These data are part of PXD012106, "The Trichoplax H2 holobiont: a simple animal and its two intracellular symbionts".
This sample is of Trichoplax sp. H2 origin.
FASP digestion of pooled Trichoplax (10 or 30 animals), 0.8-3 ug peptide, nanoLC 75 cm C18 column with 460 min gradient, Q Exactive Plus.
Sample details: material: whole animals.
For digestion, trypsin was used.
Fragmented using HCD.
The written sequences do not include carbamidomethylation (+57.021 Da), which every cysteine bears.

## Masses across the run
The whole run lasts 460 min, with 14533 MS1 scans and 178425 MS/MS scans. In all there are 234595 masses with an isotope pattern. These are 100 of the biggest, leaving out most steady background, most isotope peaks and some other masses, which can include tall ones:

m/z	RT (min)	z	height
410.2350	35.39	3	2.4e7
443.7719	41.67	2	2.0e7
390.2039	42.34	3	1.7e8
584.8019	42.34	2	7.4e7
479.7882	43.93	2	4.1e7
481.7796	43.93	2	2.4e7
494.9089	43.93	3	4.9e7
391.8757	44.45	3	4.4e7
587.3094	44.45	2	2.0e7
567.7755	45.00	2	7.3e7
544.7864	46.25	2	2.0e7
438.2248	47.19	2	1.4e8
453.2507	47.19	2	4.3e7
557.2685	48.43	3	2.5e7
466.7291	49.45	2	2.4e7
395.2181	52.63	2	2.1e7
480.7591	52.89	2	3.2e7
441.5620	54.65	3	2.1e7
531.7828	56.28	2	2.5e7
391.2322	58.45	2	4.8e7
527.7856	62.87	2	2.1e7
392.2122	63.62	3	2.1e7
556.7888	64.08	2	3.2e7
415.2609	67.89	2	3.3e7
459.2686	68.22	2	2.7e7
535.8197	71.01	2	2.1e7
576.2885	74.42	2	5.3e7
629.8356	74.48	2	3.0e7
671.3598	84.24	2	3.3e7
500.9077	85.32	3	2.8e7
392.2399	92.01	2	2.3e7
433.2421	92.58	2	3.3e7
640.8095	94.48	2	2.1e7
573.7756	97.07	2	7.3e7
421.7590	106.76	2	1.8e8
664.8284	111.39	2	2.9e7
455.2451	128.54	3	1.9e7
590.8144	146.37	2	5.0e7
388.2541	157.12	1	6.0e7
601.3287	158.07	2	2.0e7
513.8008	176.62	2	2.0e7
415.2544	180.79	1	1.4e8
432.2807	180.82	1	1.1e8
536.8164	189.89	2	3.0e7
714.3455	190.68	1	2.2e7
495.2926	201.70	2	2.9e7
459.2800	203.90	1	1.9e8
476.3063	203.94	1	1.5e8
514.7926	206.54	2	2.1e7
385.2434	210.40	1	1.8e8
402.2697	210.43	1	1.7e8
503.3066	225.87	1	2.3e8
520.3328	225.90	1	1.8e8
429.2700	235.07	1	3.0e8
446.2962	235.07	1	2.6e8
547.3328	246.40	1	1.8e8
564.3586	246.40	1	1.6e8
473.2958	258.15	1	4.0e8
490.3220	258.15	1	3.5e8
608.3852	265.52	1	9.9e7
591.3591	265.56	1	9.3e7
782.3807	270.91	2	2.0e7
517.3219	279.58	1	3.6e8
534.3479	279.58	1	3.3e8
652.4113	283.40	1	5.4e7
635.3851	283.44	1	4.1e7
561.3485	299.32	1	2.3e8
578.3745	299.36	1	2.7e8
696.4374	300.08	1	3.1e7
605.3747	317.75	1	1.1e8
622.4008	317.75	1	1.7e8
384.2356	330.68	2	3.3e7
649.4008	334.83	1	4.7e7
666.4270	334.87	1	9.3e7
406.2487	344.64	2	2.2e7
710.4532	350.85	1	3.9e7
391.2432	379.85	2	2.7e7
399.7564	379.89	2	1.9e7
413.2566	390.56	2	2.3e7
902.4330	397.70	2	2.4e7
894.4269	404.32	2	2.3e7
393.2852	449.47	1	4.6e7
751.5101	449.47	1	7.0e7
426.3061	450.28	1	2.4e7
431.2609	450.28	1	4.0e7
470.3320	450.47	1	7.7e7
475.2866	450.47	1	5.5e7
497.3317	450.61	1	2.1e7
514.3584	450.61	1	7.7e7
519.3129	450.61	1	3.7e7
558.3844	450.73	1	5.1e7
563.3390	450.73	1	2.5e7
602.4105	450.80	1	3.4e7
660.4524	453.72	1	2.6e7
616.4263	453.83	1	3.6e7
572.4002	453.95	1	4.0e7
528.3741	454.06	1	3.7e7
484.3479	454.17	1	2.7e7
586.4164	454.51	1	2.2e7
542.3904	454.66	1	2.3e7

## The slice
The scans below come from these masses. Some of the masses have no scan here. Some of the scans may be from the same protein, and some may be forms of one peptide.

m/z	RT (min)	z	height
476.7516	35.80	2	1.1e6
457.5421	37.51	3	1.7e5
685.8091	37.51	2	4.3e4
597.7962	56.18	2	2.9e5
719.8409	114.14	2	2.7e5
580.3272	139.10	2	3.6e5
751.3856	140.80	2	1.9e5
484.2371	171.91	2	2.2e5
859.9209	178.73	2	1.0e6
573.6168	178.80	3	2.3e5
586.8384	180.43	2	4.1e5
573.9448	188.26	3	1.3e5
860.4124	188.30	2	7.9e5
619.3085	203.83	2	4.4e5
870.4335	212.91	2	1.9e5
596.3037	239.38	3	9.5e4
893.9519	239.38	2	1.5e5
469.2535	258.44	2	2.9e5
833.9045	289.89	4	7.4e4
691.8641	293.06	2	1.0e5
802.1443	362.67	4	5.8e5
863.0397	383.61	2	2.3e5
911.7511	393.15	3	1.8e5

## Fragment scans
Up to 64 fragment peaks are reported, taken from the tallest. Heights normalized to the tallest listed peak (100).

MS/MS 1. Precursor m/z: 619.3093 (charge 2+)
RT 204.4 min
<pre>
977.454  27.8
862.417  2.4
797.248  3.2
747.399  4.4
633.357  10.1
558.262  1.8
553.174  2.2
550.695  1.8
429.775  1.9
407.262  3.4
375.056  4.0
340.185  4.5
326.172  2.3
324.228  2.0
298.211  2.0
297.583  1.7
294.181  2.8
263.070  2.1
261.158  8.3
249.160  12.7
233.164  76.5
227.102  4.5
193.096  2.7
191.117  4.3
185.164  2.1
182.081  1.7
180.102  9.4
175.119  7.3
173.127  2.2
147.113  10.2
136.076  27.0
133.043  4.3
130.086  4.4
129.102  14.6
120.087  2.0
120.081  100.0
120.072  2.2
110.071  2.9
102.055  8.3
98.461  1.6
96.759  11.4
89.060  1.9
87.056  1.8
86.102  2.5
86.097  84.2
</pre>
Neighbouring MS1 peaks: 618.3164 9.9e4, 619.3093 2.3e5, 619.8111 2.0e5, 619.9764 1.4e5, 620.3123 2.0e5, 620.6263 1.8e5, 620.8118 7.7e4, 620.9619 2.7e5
Peptide candidates:
#1 FIDDNPELFK [confident]
Ions assigned: 147.113: y1 | 294.181: y2 | 407.262: y3 | 633.357: y5 | 747.399: y6 | 862.417: y7 | 977.454: y8 | 261.158: b2 | 129.102: y1-18 | 130.086: y1-17 | 233.164: a2 | 227.102: internal PE | 340.185: internal PEL | 86.097: Imm-L/I | 87.056: Imm-N | 102.055: Imm-E | 120.081: Imm-F

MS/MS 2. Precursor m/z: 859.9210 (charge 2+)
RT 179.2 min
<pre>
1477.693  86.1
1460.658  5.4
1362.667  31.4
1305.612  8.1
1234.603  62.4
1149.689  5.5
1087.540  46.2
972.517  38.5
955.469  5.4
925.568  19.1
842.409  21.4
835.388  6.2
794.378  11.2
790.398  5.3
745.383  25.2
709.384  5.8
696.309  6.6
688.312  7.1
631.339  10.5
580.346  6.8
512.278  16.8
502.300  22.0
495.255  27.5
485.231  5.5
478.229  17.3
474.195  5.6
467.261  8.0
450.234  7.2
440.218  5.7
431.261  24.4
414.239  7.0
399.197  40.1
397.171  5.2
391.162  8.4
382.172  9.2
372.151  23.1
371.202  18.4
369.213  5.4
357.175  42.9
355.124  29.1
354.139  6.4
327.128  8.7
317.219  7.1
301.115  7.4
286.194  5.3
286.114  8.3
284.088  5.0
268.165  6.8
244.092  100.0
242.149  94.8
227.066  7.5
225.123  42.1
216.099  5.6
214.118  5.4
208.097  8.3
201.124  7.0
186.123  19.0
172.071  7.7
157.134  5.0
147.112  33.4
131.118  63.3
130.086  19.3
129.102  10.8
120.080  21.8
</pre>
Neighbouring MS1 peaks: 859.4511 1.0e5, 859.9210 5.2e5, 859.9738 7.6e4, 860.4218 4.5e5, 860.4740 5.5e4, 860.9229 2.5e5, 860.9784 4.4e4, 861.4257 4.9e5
Peptide candidates:
#1 IQDGAFDINNEANGIK [confident]
Ions assigned: 147.112: y1 | 317.219: y3 | 431.261: y4 | 502.300: y5 | 631.339: y6 | 745.383: y7 | 972.517: y9 | 1087.540: y10 | 1234.603: y11 | 1362.667: y13 | 1477.693: y14 | 242.149: b2 | 357.175: b3 | 485.231: b5 | 129.102: y1-18 | 130.086: y1-17 | 414.239: y4-17 | 1460.658: y14-17 | 794.378: y15-18(2+) | 225.123: b2-17 | 397.171: b4-17 | 842.409: b8-18 | 172.071: internal NG | 216.099: internal QD-28 | 244.092: internal QD | 301.115: internal QDG | 372.151: internal QDGA | 391.162: internal DGAF | 120.080: Imm-F

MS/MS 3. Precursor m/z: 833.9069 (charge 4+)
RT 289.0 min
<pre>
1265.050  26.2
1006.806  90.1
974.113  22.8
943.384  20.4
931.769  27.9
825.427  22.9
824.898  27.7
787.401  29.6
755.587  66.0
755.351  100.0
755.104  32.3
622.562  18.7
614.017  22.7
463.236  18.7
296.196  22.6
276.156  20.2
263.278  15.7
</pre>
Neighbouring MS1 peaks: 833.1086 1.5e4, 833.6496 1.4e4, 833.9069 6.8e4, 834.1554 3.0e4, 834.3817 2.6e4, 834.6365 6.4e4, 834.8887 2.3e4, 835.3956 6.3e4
Peptide candidates: unassigned

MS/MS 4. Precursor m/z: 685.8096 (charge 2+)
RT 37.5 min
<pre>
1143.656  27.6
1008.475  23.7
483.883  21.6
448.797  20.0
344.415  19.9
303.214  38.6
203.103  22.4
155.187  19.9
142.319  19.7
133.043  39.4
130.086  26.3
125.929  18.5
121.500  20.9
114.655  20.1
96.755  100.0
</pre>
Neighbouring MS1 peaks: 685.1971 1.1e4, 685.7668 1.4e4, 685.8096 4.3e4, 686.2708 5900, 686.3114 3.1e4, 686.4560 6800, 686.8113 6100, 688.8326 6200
Peptide candidates:
#1 TTCNFNTNDRK [fairly confident]
Ions assigned: 303.214: y2 | 1008.475: y8 | 203.103: b2 | 130.086: y1-17 | 133.043: Imm-C(cam)

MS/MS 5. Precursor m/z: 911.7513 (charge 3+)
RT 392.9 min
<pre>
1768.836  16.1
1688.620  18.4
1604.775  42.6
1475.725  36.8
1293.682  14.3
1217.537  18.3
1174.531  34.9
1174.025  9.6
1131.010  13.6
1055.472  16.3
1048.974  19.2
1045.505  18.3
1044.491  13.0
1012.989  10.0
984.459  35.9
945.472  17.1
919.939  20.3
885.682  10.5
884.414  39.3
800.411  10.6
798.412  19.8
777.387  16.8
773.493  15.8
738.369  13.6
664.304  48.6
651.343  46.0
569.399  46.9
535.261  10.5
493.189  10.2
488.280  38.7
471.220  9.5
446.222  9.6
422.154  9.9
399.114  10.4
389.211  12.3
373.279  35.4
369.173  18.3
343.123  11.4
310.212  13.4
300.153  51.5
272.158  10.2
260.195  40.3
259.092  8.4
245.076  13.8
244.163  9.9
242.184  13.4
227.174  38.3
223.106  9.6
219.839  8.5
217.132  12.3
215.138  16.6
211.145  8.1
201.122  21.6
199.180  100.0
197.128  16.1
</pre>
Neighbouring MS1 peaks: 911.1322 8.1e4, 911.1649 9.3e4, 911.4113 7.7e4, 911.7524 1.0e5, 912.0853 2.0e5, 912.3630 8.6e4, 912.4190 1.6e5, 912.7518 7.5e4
Peptide candidates:
#1 DAISSYEEAYEFCEEHGFPVILK [confident]
Ions assigned: 260.195: y2 | 373.279: y3 | 569.399: y5 | 773.493: y7 | 1475.725: y12 | 738.369: y12(2+) | 1604.775: y13 | 884.414: y14(2+) | 919.939: y15(2+) | 984.459: y16(2+) | 1048.974: y17(2+) | 1174.025: y19(2+) | 1217.537: y20(2+) | 300.153: b3 | 242.184: y2-18 | 369.173: b4-18 | 272.158: a3 | 310.212: internal PVI | 422.154: internal YEE | 493.189: internal YEEA

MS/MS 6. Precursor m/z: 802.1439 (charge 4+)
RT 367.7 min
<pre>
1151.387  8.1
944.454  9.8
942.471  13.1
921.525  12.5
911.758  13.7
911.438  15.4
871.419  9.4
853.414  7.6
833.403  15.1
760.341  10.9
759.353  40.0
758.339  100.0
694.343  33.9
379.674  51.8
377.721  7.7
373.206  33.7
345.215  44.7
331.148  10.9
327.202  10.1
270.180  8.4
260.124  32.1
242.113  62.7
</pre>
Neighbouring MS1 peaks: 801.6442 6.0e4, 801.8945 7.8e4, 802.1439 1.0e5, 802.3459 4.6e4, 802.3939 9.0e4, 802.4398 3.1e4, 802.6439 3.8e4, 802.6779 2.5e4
Peptide candidates: no confident match

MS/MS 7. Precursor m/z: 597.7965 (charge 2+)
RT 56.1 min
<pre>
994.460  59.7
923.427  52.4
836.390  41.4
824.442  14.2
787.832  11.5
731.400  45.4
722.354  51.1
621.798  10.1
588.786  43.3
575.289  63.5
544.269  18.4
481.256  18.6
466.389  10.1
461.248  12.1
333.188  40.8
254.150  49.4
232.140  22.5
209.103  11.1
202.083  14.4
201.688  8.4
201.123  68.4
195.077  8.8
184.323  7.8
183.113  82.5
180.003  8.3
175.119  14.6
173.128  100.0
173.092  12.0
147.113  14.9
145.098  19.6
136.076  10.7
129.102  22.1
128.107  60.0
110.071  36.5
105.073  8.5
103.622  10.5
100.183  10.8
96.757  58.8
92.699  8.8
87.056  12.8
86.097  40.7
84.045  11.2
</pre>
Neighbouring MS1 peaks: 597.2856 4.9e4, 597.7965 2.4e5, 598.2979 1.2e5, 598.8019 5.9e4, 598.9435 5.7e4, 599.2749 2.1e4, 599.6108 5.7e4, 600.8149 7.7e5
Peptide candidates:
#1 VTASNFNQTGR [confident]
Ions assigned: 175.119: y1 | 232.140: y2 | 333.188: y3 | 461.248: y4 | 575.289: y5 | 722.354: y6 | 836.390: y7 | 923.427: y8 | 994.460: y9 | 201.123: b2 | 183.113: b2-18 | 254.150: b3-18 | 173.128: a2 | 588.786: p-18(2+) | 145.098: internal TA-28 | 173.092: internal TA | 202.083: internal SN | 84.045: Imm-Q-17 | 87.056: Imm-N

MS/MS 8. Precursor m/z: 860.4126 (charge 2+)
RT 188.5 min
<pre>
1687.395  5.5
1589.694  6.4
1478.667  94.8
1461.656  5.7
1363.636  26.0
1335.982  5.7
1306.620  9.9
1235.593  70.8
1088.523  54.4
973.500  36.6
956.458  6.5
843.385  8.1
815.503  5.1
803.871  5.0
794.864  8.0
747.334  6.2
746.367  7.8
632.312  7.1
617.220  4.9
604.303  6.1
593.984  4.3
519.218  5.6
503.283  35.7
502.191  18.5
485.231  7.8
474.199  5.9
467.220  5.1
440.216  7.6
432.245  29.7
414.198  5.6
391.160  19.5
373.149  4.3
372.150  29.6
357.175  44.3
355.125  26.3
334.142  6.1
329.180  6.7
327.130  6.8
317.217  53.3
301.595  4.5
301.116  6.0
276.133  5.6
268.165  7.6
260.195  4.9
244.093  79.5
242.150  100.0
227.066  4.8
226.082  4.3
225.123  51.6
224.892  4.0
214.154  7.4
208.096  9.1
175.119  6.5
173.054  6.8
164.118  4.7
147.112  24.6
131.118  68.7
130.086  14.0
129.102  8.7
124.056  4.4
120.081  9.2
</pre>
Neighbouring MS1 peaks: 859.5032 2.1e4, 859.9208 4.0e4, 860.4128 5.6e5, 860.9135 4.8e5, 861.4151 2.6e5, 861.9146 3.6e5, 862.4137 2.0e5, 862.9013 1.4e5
Against scan 2, the neutral mass is about 0.98 Da heavier. Shared peaks include scan 2's b2, b3, b5, y1 and y3. Moved by the same mass: scan 2's y4 to 432.245, y5 to 503.283, y7 to 746.367, y9 to 973.500, y10 to 1088.523.
Peptide candidates:
#1 IQDGAFDINNEAN[+0.9840]GIK [confident]
Ions assigned: 147.112: y1 | 260.195: y2 | 317.217: y3 | 432.245: y4 | 503.283: y5 | 746.367: y7 | 973.500: y9 | 1088.523: y10 | 1235.593: y11 | 1306.620: y12 | 1363.636: y13 | 1478.667: y14 | 803.871: y15(2+) | 242.150: b2 | 357.175: b3 | 414.198: b4 | 485.231: b5 | 632.312: b6 | 747.334: b7 | 129.102: y1-18 | 130.086: y1-17 | 1461.656: y14-17 | 1589.694: y15-17 | 794.864: y15-18(2+) | 225.123: b2-17 | 467.220: b5-18 | 843.385: b8-17 | 956.458: b9-18 | 214.154: a2 | 329.180: a3 | 604.303: a6 | 173.054: internal DG | 244.093: internal QD | 276.133: internal GAF | 301.116: internal QDG | 334.142: internal AFD | 372.150: internal QDGA | 391.160: internal DGAF | 120.081: Imm-F

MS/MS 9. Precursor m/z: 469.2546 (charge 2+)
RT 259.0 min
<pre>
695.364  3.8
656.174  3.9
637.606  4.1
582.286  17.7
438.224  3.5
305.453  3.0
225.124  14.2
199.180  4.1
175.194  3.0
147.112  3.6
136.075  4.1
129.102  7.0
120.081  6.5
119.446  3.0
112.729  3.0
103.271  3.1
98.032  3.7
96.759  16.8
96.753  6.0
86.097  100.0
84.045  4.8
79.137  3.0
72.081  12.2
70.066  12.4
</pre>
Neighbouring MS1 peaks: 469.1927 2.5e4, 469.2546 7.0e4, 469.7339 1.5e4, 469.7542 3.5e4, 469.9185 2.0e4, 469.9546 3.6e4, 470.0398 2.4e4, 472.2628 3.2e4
Peptide candidates: not identified

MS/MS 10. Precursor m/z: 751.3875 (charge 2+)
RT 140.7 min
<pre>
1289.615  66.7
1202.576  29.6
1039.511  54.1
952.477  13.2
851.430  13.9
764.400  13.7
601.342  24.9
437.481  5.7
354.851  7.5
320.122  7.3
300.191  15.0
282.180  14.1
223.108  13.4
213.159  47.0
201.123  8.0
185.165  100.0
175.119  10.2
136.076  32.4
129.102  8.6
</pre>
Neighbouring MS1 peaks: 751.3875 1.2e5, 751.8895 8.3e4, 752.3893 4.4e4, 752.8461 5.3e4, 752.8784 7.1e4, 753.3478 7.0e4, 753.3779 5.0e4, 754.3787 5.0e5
Peptide candidates:
#1 VISYSTSYNQAIR [confident]
Ions assigned: 175.119: y1 | 601.342: y5 | 764.400: y6 | 851.430: y7 | 952.477: y8 | 1039.511: y9 | 1202.576: y10 | 1289.615: y11 | 213.159: b2 | 300.191: b3 | 282.180: b3-18 | 185.165: a2 | 201.123: internal IS | 136.076: Imm-Y

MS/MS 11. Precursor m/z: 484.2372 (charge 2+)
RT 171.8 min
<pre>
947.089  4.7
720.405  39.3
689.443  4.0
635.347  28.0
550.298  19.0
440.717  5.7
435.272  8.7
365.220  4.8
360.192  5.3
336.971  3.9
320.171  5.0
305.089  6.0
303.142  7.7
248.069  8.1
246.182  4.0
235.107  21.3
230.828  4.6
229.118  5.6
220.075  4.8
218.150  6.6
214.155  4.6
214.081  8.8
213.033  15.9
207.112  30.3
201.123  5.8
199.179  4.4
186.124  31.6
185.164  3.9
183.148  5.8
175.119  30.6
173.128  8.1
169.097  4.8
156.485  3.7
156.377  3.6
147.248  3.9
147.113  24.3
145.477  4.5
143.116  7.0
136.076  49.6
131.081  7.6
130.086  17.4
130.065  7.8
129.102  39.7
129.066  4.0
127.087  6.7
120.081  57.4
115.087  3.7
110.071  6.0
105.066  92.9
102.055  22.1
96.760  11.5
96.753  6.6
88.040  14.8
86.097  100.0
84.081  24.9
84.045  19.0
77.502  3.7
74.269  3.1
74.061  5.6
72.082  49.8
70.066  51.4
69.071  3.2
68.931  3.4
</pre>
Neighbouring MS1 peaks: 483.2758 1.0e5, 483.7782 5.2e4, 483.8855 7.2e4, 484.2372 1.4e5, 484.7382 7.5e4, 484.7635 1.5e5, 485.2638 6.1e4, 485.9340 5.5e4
Peptide candidates:
#1 SCGIDIFR [confident]
Ions assigned: 175.119: y1 | 435.272: y3 | 550.298: y4 | 720.405: y6 | 440.717: y7(2+) | 248.069: b2 | 305.089: b3 | 220.075: a2 | 86.097: Imm-L/I | 88.040: Imm-D | 120.081: Imm-F

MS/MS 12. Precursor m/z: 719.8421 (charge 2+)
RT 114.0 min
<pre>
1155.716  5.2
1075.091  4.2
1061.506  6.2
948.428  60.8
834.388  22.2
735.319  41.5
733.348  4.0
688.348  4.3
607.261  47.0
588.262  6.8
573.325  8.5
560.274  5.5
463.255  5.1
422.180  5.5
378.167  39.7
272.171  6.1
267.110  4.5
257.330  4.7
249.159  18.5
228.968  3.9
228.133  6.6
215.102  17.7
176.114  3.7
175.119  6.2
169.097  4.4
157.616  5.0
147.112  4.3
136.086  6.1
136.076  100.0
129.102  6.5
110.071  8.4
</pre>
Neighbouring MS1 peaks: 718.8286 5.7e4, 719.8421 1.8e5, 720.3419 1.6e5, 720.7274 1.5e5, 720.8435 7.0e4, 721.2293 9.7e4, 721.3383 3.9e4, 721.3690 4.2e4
Peptide candidates:
#1 VDYINVQGQSCR [confident]
Ions assigned: 175.119: y1 | 422.180: y3 | 607.261: y5 | 735.319: y6 | 834.388: y7 | 948.428: y8 | 1061.506: y9 | 215.102: b2 | 378.167: b3 | 588.262: b5-17 | 228.133: internal IN | 136.076: Imm-Y

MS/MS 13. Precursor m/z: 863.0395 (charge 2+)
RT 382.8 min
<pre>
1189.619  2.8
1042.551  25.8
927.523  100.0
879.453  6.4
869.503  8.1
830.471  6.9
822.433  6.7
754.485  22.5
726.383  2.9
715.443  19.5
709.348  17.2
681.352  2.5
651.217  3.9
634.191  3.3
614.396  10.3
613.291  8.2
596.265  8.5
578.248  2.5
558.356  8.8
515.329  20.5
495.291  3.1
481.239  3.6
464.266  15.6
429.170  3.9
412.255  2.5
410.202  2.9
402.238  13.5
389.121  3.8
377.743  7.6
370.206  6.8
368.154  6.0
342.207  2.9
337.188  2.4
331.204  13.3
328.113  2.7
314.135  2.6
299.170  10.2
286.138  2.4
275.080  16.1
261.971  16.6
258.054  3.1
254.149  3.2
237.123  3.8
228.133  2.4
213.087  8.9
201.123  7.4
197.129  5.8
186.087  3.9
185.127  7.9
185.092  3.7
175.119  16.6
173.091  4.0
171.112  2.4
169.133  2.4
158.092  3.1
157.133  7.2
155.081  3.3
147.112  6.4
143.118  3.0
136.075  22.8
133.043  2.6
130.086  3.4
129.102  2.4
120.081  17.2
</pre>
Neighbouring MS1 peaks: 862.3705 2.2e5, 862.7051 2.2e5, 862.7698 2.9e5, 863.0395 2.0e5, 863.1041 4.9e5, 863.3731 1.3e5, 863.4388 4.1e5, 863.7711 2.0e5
Peptide candidates:
#1 DAVAILKSALSVLLRR [doubtful]
Ions assigned: 175.119: y1 | 286.138: b3 | 869.503: b9 | 158.092: y1-17
Apparently also in the isolation window: LANAGADIIGINCNFDPDTVLAGVR (3+), giving 185.127: b2 | 299.170: b3 | 370.206: b4 | 515.329: y5 | 613.291: b7 | 614.396: y6 | 715.443: y7 | 726.383: b8 | 830.471: y8 | 927.523: y9 | 1042.551: y10 | 1189.619: y11

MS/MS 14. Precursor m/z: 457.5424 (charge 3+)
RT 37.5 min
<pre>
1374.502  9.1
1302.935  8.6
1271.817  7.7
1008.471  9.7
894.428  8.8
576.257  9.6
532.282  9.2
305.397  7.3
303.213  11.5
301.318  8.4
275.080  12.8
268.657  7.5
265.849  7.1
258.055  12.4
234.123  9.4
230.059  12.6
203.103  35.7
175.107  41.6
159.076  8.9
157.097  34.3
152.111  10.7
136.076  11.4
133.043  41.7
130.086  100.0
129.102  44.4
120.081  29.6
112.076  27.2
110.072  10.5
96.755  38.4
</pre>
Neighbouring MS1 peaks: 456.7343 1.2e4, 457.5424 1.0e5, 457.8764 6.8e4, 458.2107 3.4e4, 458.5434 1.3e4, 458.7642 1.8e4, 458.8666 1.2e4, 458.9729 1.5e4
The same neutral mass as scan 4, in a different charge state and at about the same time. Shared peaks include that scan's b2, y2 and y8.
Peptide candidates:
#1 TTCNFNTNDRK [confident]
Ions assigned: 303.213: y2 | 152.111: y2(2+) | 532.282: y4 | 894.428: y7 | 1008.471: y8 | 203.103: b2 | 129.102: y1-18 | 130.086: y1-17 | 576.257: y9-17(2+) | 175.107: a2 | 275.080: internal CN | 120.081: Imm-F | 133.043: Imm-C(cam)

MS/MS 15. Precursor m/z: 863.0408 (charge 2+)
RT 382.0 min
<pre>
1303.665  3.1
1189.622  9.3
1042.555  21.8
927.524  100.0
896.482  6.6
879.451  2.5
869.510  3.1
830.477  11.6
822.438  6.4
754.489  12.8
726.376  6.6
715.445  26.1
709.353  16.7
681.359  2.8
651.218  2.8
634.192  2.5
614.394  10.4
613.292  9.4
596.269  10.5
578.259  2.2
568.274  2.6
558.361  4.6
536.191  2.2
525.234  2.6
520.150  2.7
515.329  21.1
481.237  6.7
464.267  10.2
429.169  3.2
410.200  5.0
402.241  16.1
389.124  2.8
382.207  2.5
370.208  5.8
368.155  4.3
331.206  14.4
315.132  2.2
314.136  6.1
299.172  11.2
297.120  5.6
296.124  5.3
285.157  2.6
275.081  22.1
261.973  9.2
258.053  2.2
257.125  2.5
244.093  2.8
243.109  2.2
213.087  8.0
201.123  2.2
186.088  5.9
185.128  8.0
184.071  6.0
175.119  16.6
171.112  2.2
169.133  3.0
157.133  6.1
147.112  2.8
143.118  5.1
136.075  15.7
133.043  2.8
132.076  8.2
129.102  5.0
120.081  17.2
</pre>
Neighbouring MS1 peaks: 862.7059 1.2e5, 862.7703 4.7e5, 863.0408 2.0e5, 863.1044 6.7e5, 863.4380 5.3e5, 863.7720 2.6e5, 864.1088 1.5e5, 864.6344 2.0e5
Peptide candidates:
#1 DAVAILKSALSVLLRR [tentative]
Ions assigned: 175.119: y1 | 869.510: b9
Apparently also in the isolation window: LANAGADIIGINCNFDPDTVLAGVR (3+), giving 185.128: b2 | 299.172: b3 | 331.206: y3 | 370.208: b4 | 515.329: y5 | 613.292: b7 | 614.394: y6 | 715.445: y7 | 726.376: b8 | 830.477: y8 | 896.482: b10 | 927.524: y9 | 1042.555: y10 | 1189.622: y11 | 1303.665: y12

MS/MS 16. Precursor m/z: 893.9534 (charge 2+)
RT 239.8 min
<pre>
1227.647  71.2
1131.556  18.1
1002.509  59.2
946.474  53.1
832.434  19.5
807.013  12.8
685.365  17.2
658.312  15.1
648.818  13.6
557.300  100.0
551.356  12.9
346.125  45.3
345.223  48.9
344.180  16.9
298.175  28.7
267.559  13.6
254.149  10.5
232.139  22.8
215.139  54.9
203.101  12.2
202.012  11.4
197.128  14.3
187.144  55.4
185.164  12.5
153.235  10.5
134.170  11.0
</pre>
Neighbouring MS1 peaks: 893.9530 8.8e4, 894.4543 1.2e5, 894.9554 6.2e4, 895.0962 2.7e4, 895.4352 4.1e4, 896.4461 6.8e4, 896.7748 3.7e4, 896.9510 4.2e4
Peptide candidates:
#1 LTTEDPALNFQPDIGR [confident]
Ions assigned: 232.139: y2 | 345.223: y3 | 557.300: y5 | 685.365: y6 | 832.434: y7 | 946.474: y8 | 1227.647: y11 | 215.139: b2 | 197.128: b2-18 | 298.175: b3-18 | 187.144: a2 | 203.101: internal TT | 346.125: internal TED

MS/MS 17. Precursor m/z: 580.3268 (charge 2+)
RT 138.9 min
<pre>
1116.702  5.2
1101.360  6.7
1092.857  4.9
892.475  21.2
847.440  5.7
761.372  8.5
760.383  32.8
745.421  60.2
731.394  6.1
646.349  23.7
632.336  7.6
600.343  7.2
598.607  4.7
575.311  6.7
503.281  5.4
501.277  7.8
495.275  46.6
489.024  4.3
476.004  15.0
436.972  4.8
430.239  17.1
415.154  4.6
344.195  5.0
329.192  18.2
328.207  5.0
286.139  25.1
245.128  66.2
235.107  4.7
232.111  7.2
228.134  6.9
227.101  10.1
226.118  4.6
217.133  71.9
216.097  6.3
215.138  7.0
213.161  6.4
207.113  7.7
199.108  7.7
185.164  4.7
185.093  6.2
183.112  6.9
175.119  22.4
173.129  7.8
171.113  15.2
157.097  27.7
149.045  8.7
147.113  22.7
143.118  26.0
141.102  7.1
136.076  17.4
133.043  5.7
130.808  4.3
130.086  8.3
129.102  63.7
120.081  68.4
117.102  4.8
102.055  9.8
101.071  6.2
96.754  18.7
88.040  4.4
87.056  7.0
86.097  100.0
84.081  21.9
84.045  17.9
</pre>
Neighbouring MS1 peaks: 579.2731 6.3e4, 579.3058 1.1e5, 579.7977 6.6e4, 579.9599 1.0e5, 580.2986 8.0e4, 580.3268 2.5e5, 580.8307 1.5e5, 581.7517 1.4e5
Peptide candidates:
#1 VAPFVASNLNK [confident]
Ions assigned: 147.113: y1 | 575.311: y5 | 646.349: y6 | 745.421: y7 | 495.275: y9(2+) | 171.113: b2 | 129.102: y1-18 | 130.086: y1-17 | 143.118: a2 | 344.195: internal PFV | 84.081: Imm-K-17 | 86.097: Imm-L/I | 87.056: Imm-N | 120.081: Imm-F
Apparently also in the isolation window: GVEICVATPGR (2+), giving 157.097: b2 | 175.119: y1 | 286.139: b3 | 329.192: y3 | 430.239: y4 | 501.277: y5 | 600.343: y6

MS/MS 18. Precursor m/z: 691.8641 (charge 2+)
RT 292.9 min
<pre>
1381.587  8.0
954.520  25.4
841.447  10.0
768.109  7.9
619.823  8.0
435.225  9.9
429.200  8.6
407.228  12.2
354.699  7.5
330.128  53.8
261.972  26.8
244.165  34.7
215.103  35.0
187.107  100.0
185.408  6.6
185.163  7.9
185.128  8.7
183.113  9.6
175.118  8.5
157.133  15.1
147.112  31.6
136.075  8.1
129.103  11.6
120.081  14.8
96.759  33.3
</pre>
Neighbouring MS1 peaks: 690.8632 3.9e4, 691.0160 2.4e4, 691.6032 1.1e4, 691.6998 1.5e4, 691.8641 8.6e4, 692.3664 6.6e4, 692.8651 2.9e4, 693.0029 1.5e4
Peptide candidates:
#1 DVDVLSYALYPK [confident]
Ions assigned: 147.112: y1 | 244.165: y2 | 407.228: y3 | 841.447: y7 | 954.520: y8 | 215.103: b2 | 330.128: b3 | 429.200: b4 | 129.103: y1-18 | 187.107: a2 | 157.133: internal AL-28 | 185.128: internal AL | 435.225: internal LSYA | 136.075: Imm-Y

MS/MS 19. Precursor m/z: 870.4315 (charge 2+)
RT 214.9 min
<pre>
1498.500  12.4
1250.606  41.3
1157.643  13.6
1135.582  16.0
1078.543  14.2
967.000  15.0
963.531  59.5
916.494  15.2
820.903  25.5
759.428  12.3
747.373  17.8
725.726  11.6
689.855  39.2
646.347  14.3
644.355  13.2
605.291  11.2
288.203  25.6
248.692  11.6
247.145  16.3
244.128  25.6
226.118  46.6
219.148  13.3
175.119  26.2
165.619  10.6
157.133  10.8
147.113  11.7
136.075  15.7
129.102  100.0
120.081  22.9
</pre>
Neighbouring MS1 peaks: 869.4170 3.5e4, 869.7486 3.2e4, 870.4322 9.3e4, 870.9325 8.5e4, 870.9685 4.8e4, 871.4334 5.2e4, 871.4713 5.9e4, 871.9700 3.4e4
Peptide candidates: not identified

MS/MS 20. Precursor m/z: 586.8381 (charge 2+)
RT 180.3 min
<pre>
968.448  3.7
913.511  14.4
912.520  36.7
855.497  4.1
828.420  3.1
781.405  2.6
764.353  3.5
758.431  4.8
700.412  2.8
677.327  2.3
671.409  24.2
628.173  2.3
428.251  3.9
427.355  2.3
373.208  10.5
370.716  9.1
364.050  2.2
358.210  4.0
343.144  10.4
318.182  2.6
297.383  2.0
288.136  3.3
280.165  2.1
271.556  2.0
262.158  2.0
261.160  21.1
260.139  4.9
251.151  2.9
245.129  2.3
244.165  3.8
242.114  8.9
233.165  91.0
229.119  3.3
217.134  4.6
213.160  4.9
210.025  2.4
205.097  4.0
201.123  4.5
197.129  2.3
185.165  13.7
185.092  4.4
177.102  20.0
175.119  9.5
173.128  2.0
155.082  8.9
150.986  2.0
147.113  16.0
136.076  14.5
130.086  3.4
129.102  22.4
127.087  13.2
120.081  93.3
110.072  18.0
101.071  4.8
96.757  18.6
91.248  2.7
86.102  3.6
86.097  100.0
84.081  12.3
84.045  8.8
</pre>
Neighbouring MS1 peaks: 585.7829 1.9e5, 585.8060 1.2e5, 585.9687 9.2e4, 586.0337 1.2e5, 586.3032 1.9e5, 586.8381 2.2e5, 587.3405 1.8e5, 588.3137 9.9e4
Peptide candidates:
#1 FIGPSPSIINK [confident]
Ions assigned: 147.113: y1 | 671.409: y6 | 855.497: y8 | 428.251: y8(2+) | 261.160: b2 | 318.182: b3 | 912.520: b9 | 129.102: y1-18 | 130.086: y1-17 | 370.716: y7-18(2+) | 233.165: a2 | 127.087: internal GP-28 | 155.082: internal GP | 173.128: internal SI-28 | 185.092: internal PS | 201.123: internal SI | 242.114: internal GPS | 84.081: Imm-K-17 | 86.097: Imm-L/I | 120.081: Imm-F

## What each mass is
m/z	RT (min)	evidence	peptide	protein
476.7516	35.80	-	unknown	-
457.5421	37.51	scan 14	TTCNFNTNDRK	Fibrinogen C-terminal domain-containing protein (B3SBN9)
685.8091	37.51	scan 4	TTCNFNTNDRK	Fibrinogen C-terminal domain-containing protein (B3SBN9)
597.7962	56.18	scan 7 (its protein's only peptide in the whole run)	VTASNFNQTGR	Uncharacterized protein (B3RNY7) (rests on one peptide)
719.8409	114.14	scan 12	VDYINVQGQSCR	Fibrinogen C-terminal domain-containing protein (B3SBN9)
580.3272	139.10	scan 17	VAPFVASNLNK	Pyruvate carboxylase (B3S6F2)
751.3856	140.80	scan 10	VISYSTSYNQAIR	Pyruvate carboxylase (B3S6F2)
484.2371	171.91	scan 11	SCGIDIFR	Pyruvate carboxylase (B3S6F2)
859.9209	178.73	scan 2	IQDGAFDINNEANGIK	Ras-related protein Rab-2A (B3S6V0)
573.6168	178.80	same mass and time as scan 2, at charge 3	IQDGAFDINNEANGIK	Ras-related protein Rab-2A (B3S6V0)
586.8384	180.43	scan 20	FIGPSPSIINK	Pyruvate carboxylase (B3S6F2)
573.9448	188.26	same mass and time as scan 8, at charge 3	IQDGAFDINNEAN[+0.9840]GIK	Ras-related protein Rab-2A (B3S6V0)
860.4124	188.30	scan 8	IQDGAFDINNEAN[+0.9840]GIK	Ras-related protein Rab-2A (B3S6V0)
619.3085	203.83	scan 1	FIDDNPELFK	Pyruvate carboxylase (B3S6F2)
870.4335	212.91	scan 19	unknown	-
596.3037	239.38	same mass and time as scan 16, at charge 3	LTTEDPALNFQPDIGR	Pyruvate carboxylase (B3S6F2)
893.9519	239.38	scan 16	LTTEDPALNFQPDIGR	Pyruvate carboxylase (B3S6F2)
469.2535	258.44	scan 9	unknown	-
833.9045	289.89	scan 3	unknown	-
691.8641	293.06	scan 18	DVDVLSYALYPK	Pyruvate carboxylase (B3S6F2)
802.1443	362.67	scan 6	unknown	-
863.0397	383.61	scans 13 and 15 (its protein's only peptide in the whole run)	DAVAILKSALSVLLRR (uncertain)	Uncharacterized protein (B3S9K0), if the peptide is right (rests on one peptide)
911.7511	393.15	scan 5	DAISSYEEAYEFCEEHGFPVILK	Pyruvate carboxylase (B3S6F2)

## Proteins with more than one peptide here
- Scans 1, 5, 10, 11, 16, 17, 18 and 20: 8 peptides of Pyruvate carboxylase (TRIADDRAFT_30016, B3S6F2, Trichoplax adhaerens). These scans cover residues 142-152, 176-198, 382-397, 433-445, 484-493, 596-606, 674-681 and 1011-1022 of its 1188 residues.
- Scans 4, 12 and 14: 2 peptides of Fibrinogen C-terminal domain-containing protein (TRIADDRAFT_61683, B3SBN9, Trichoplax adhaerens). These scans cover residues 116-126 and 157-168 of its 237 residues.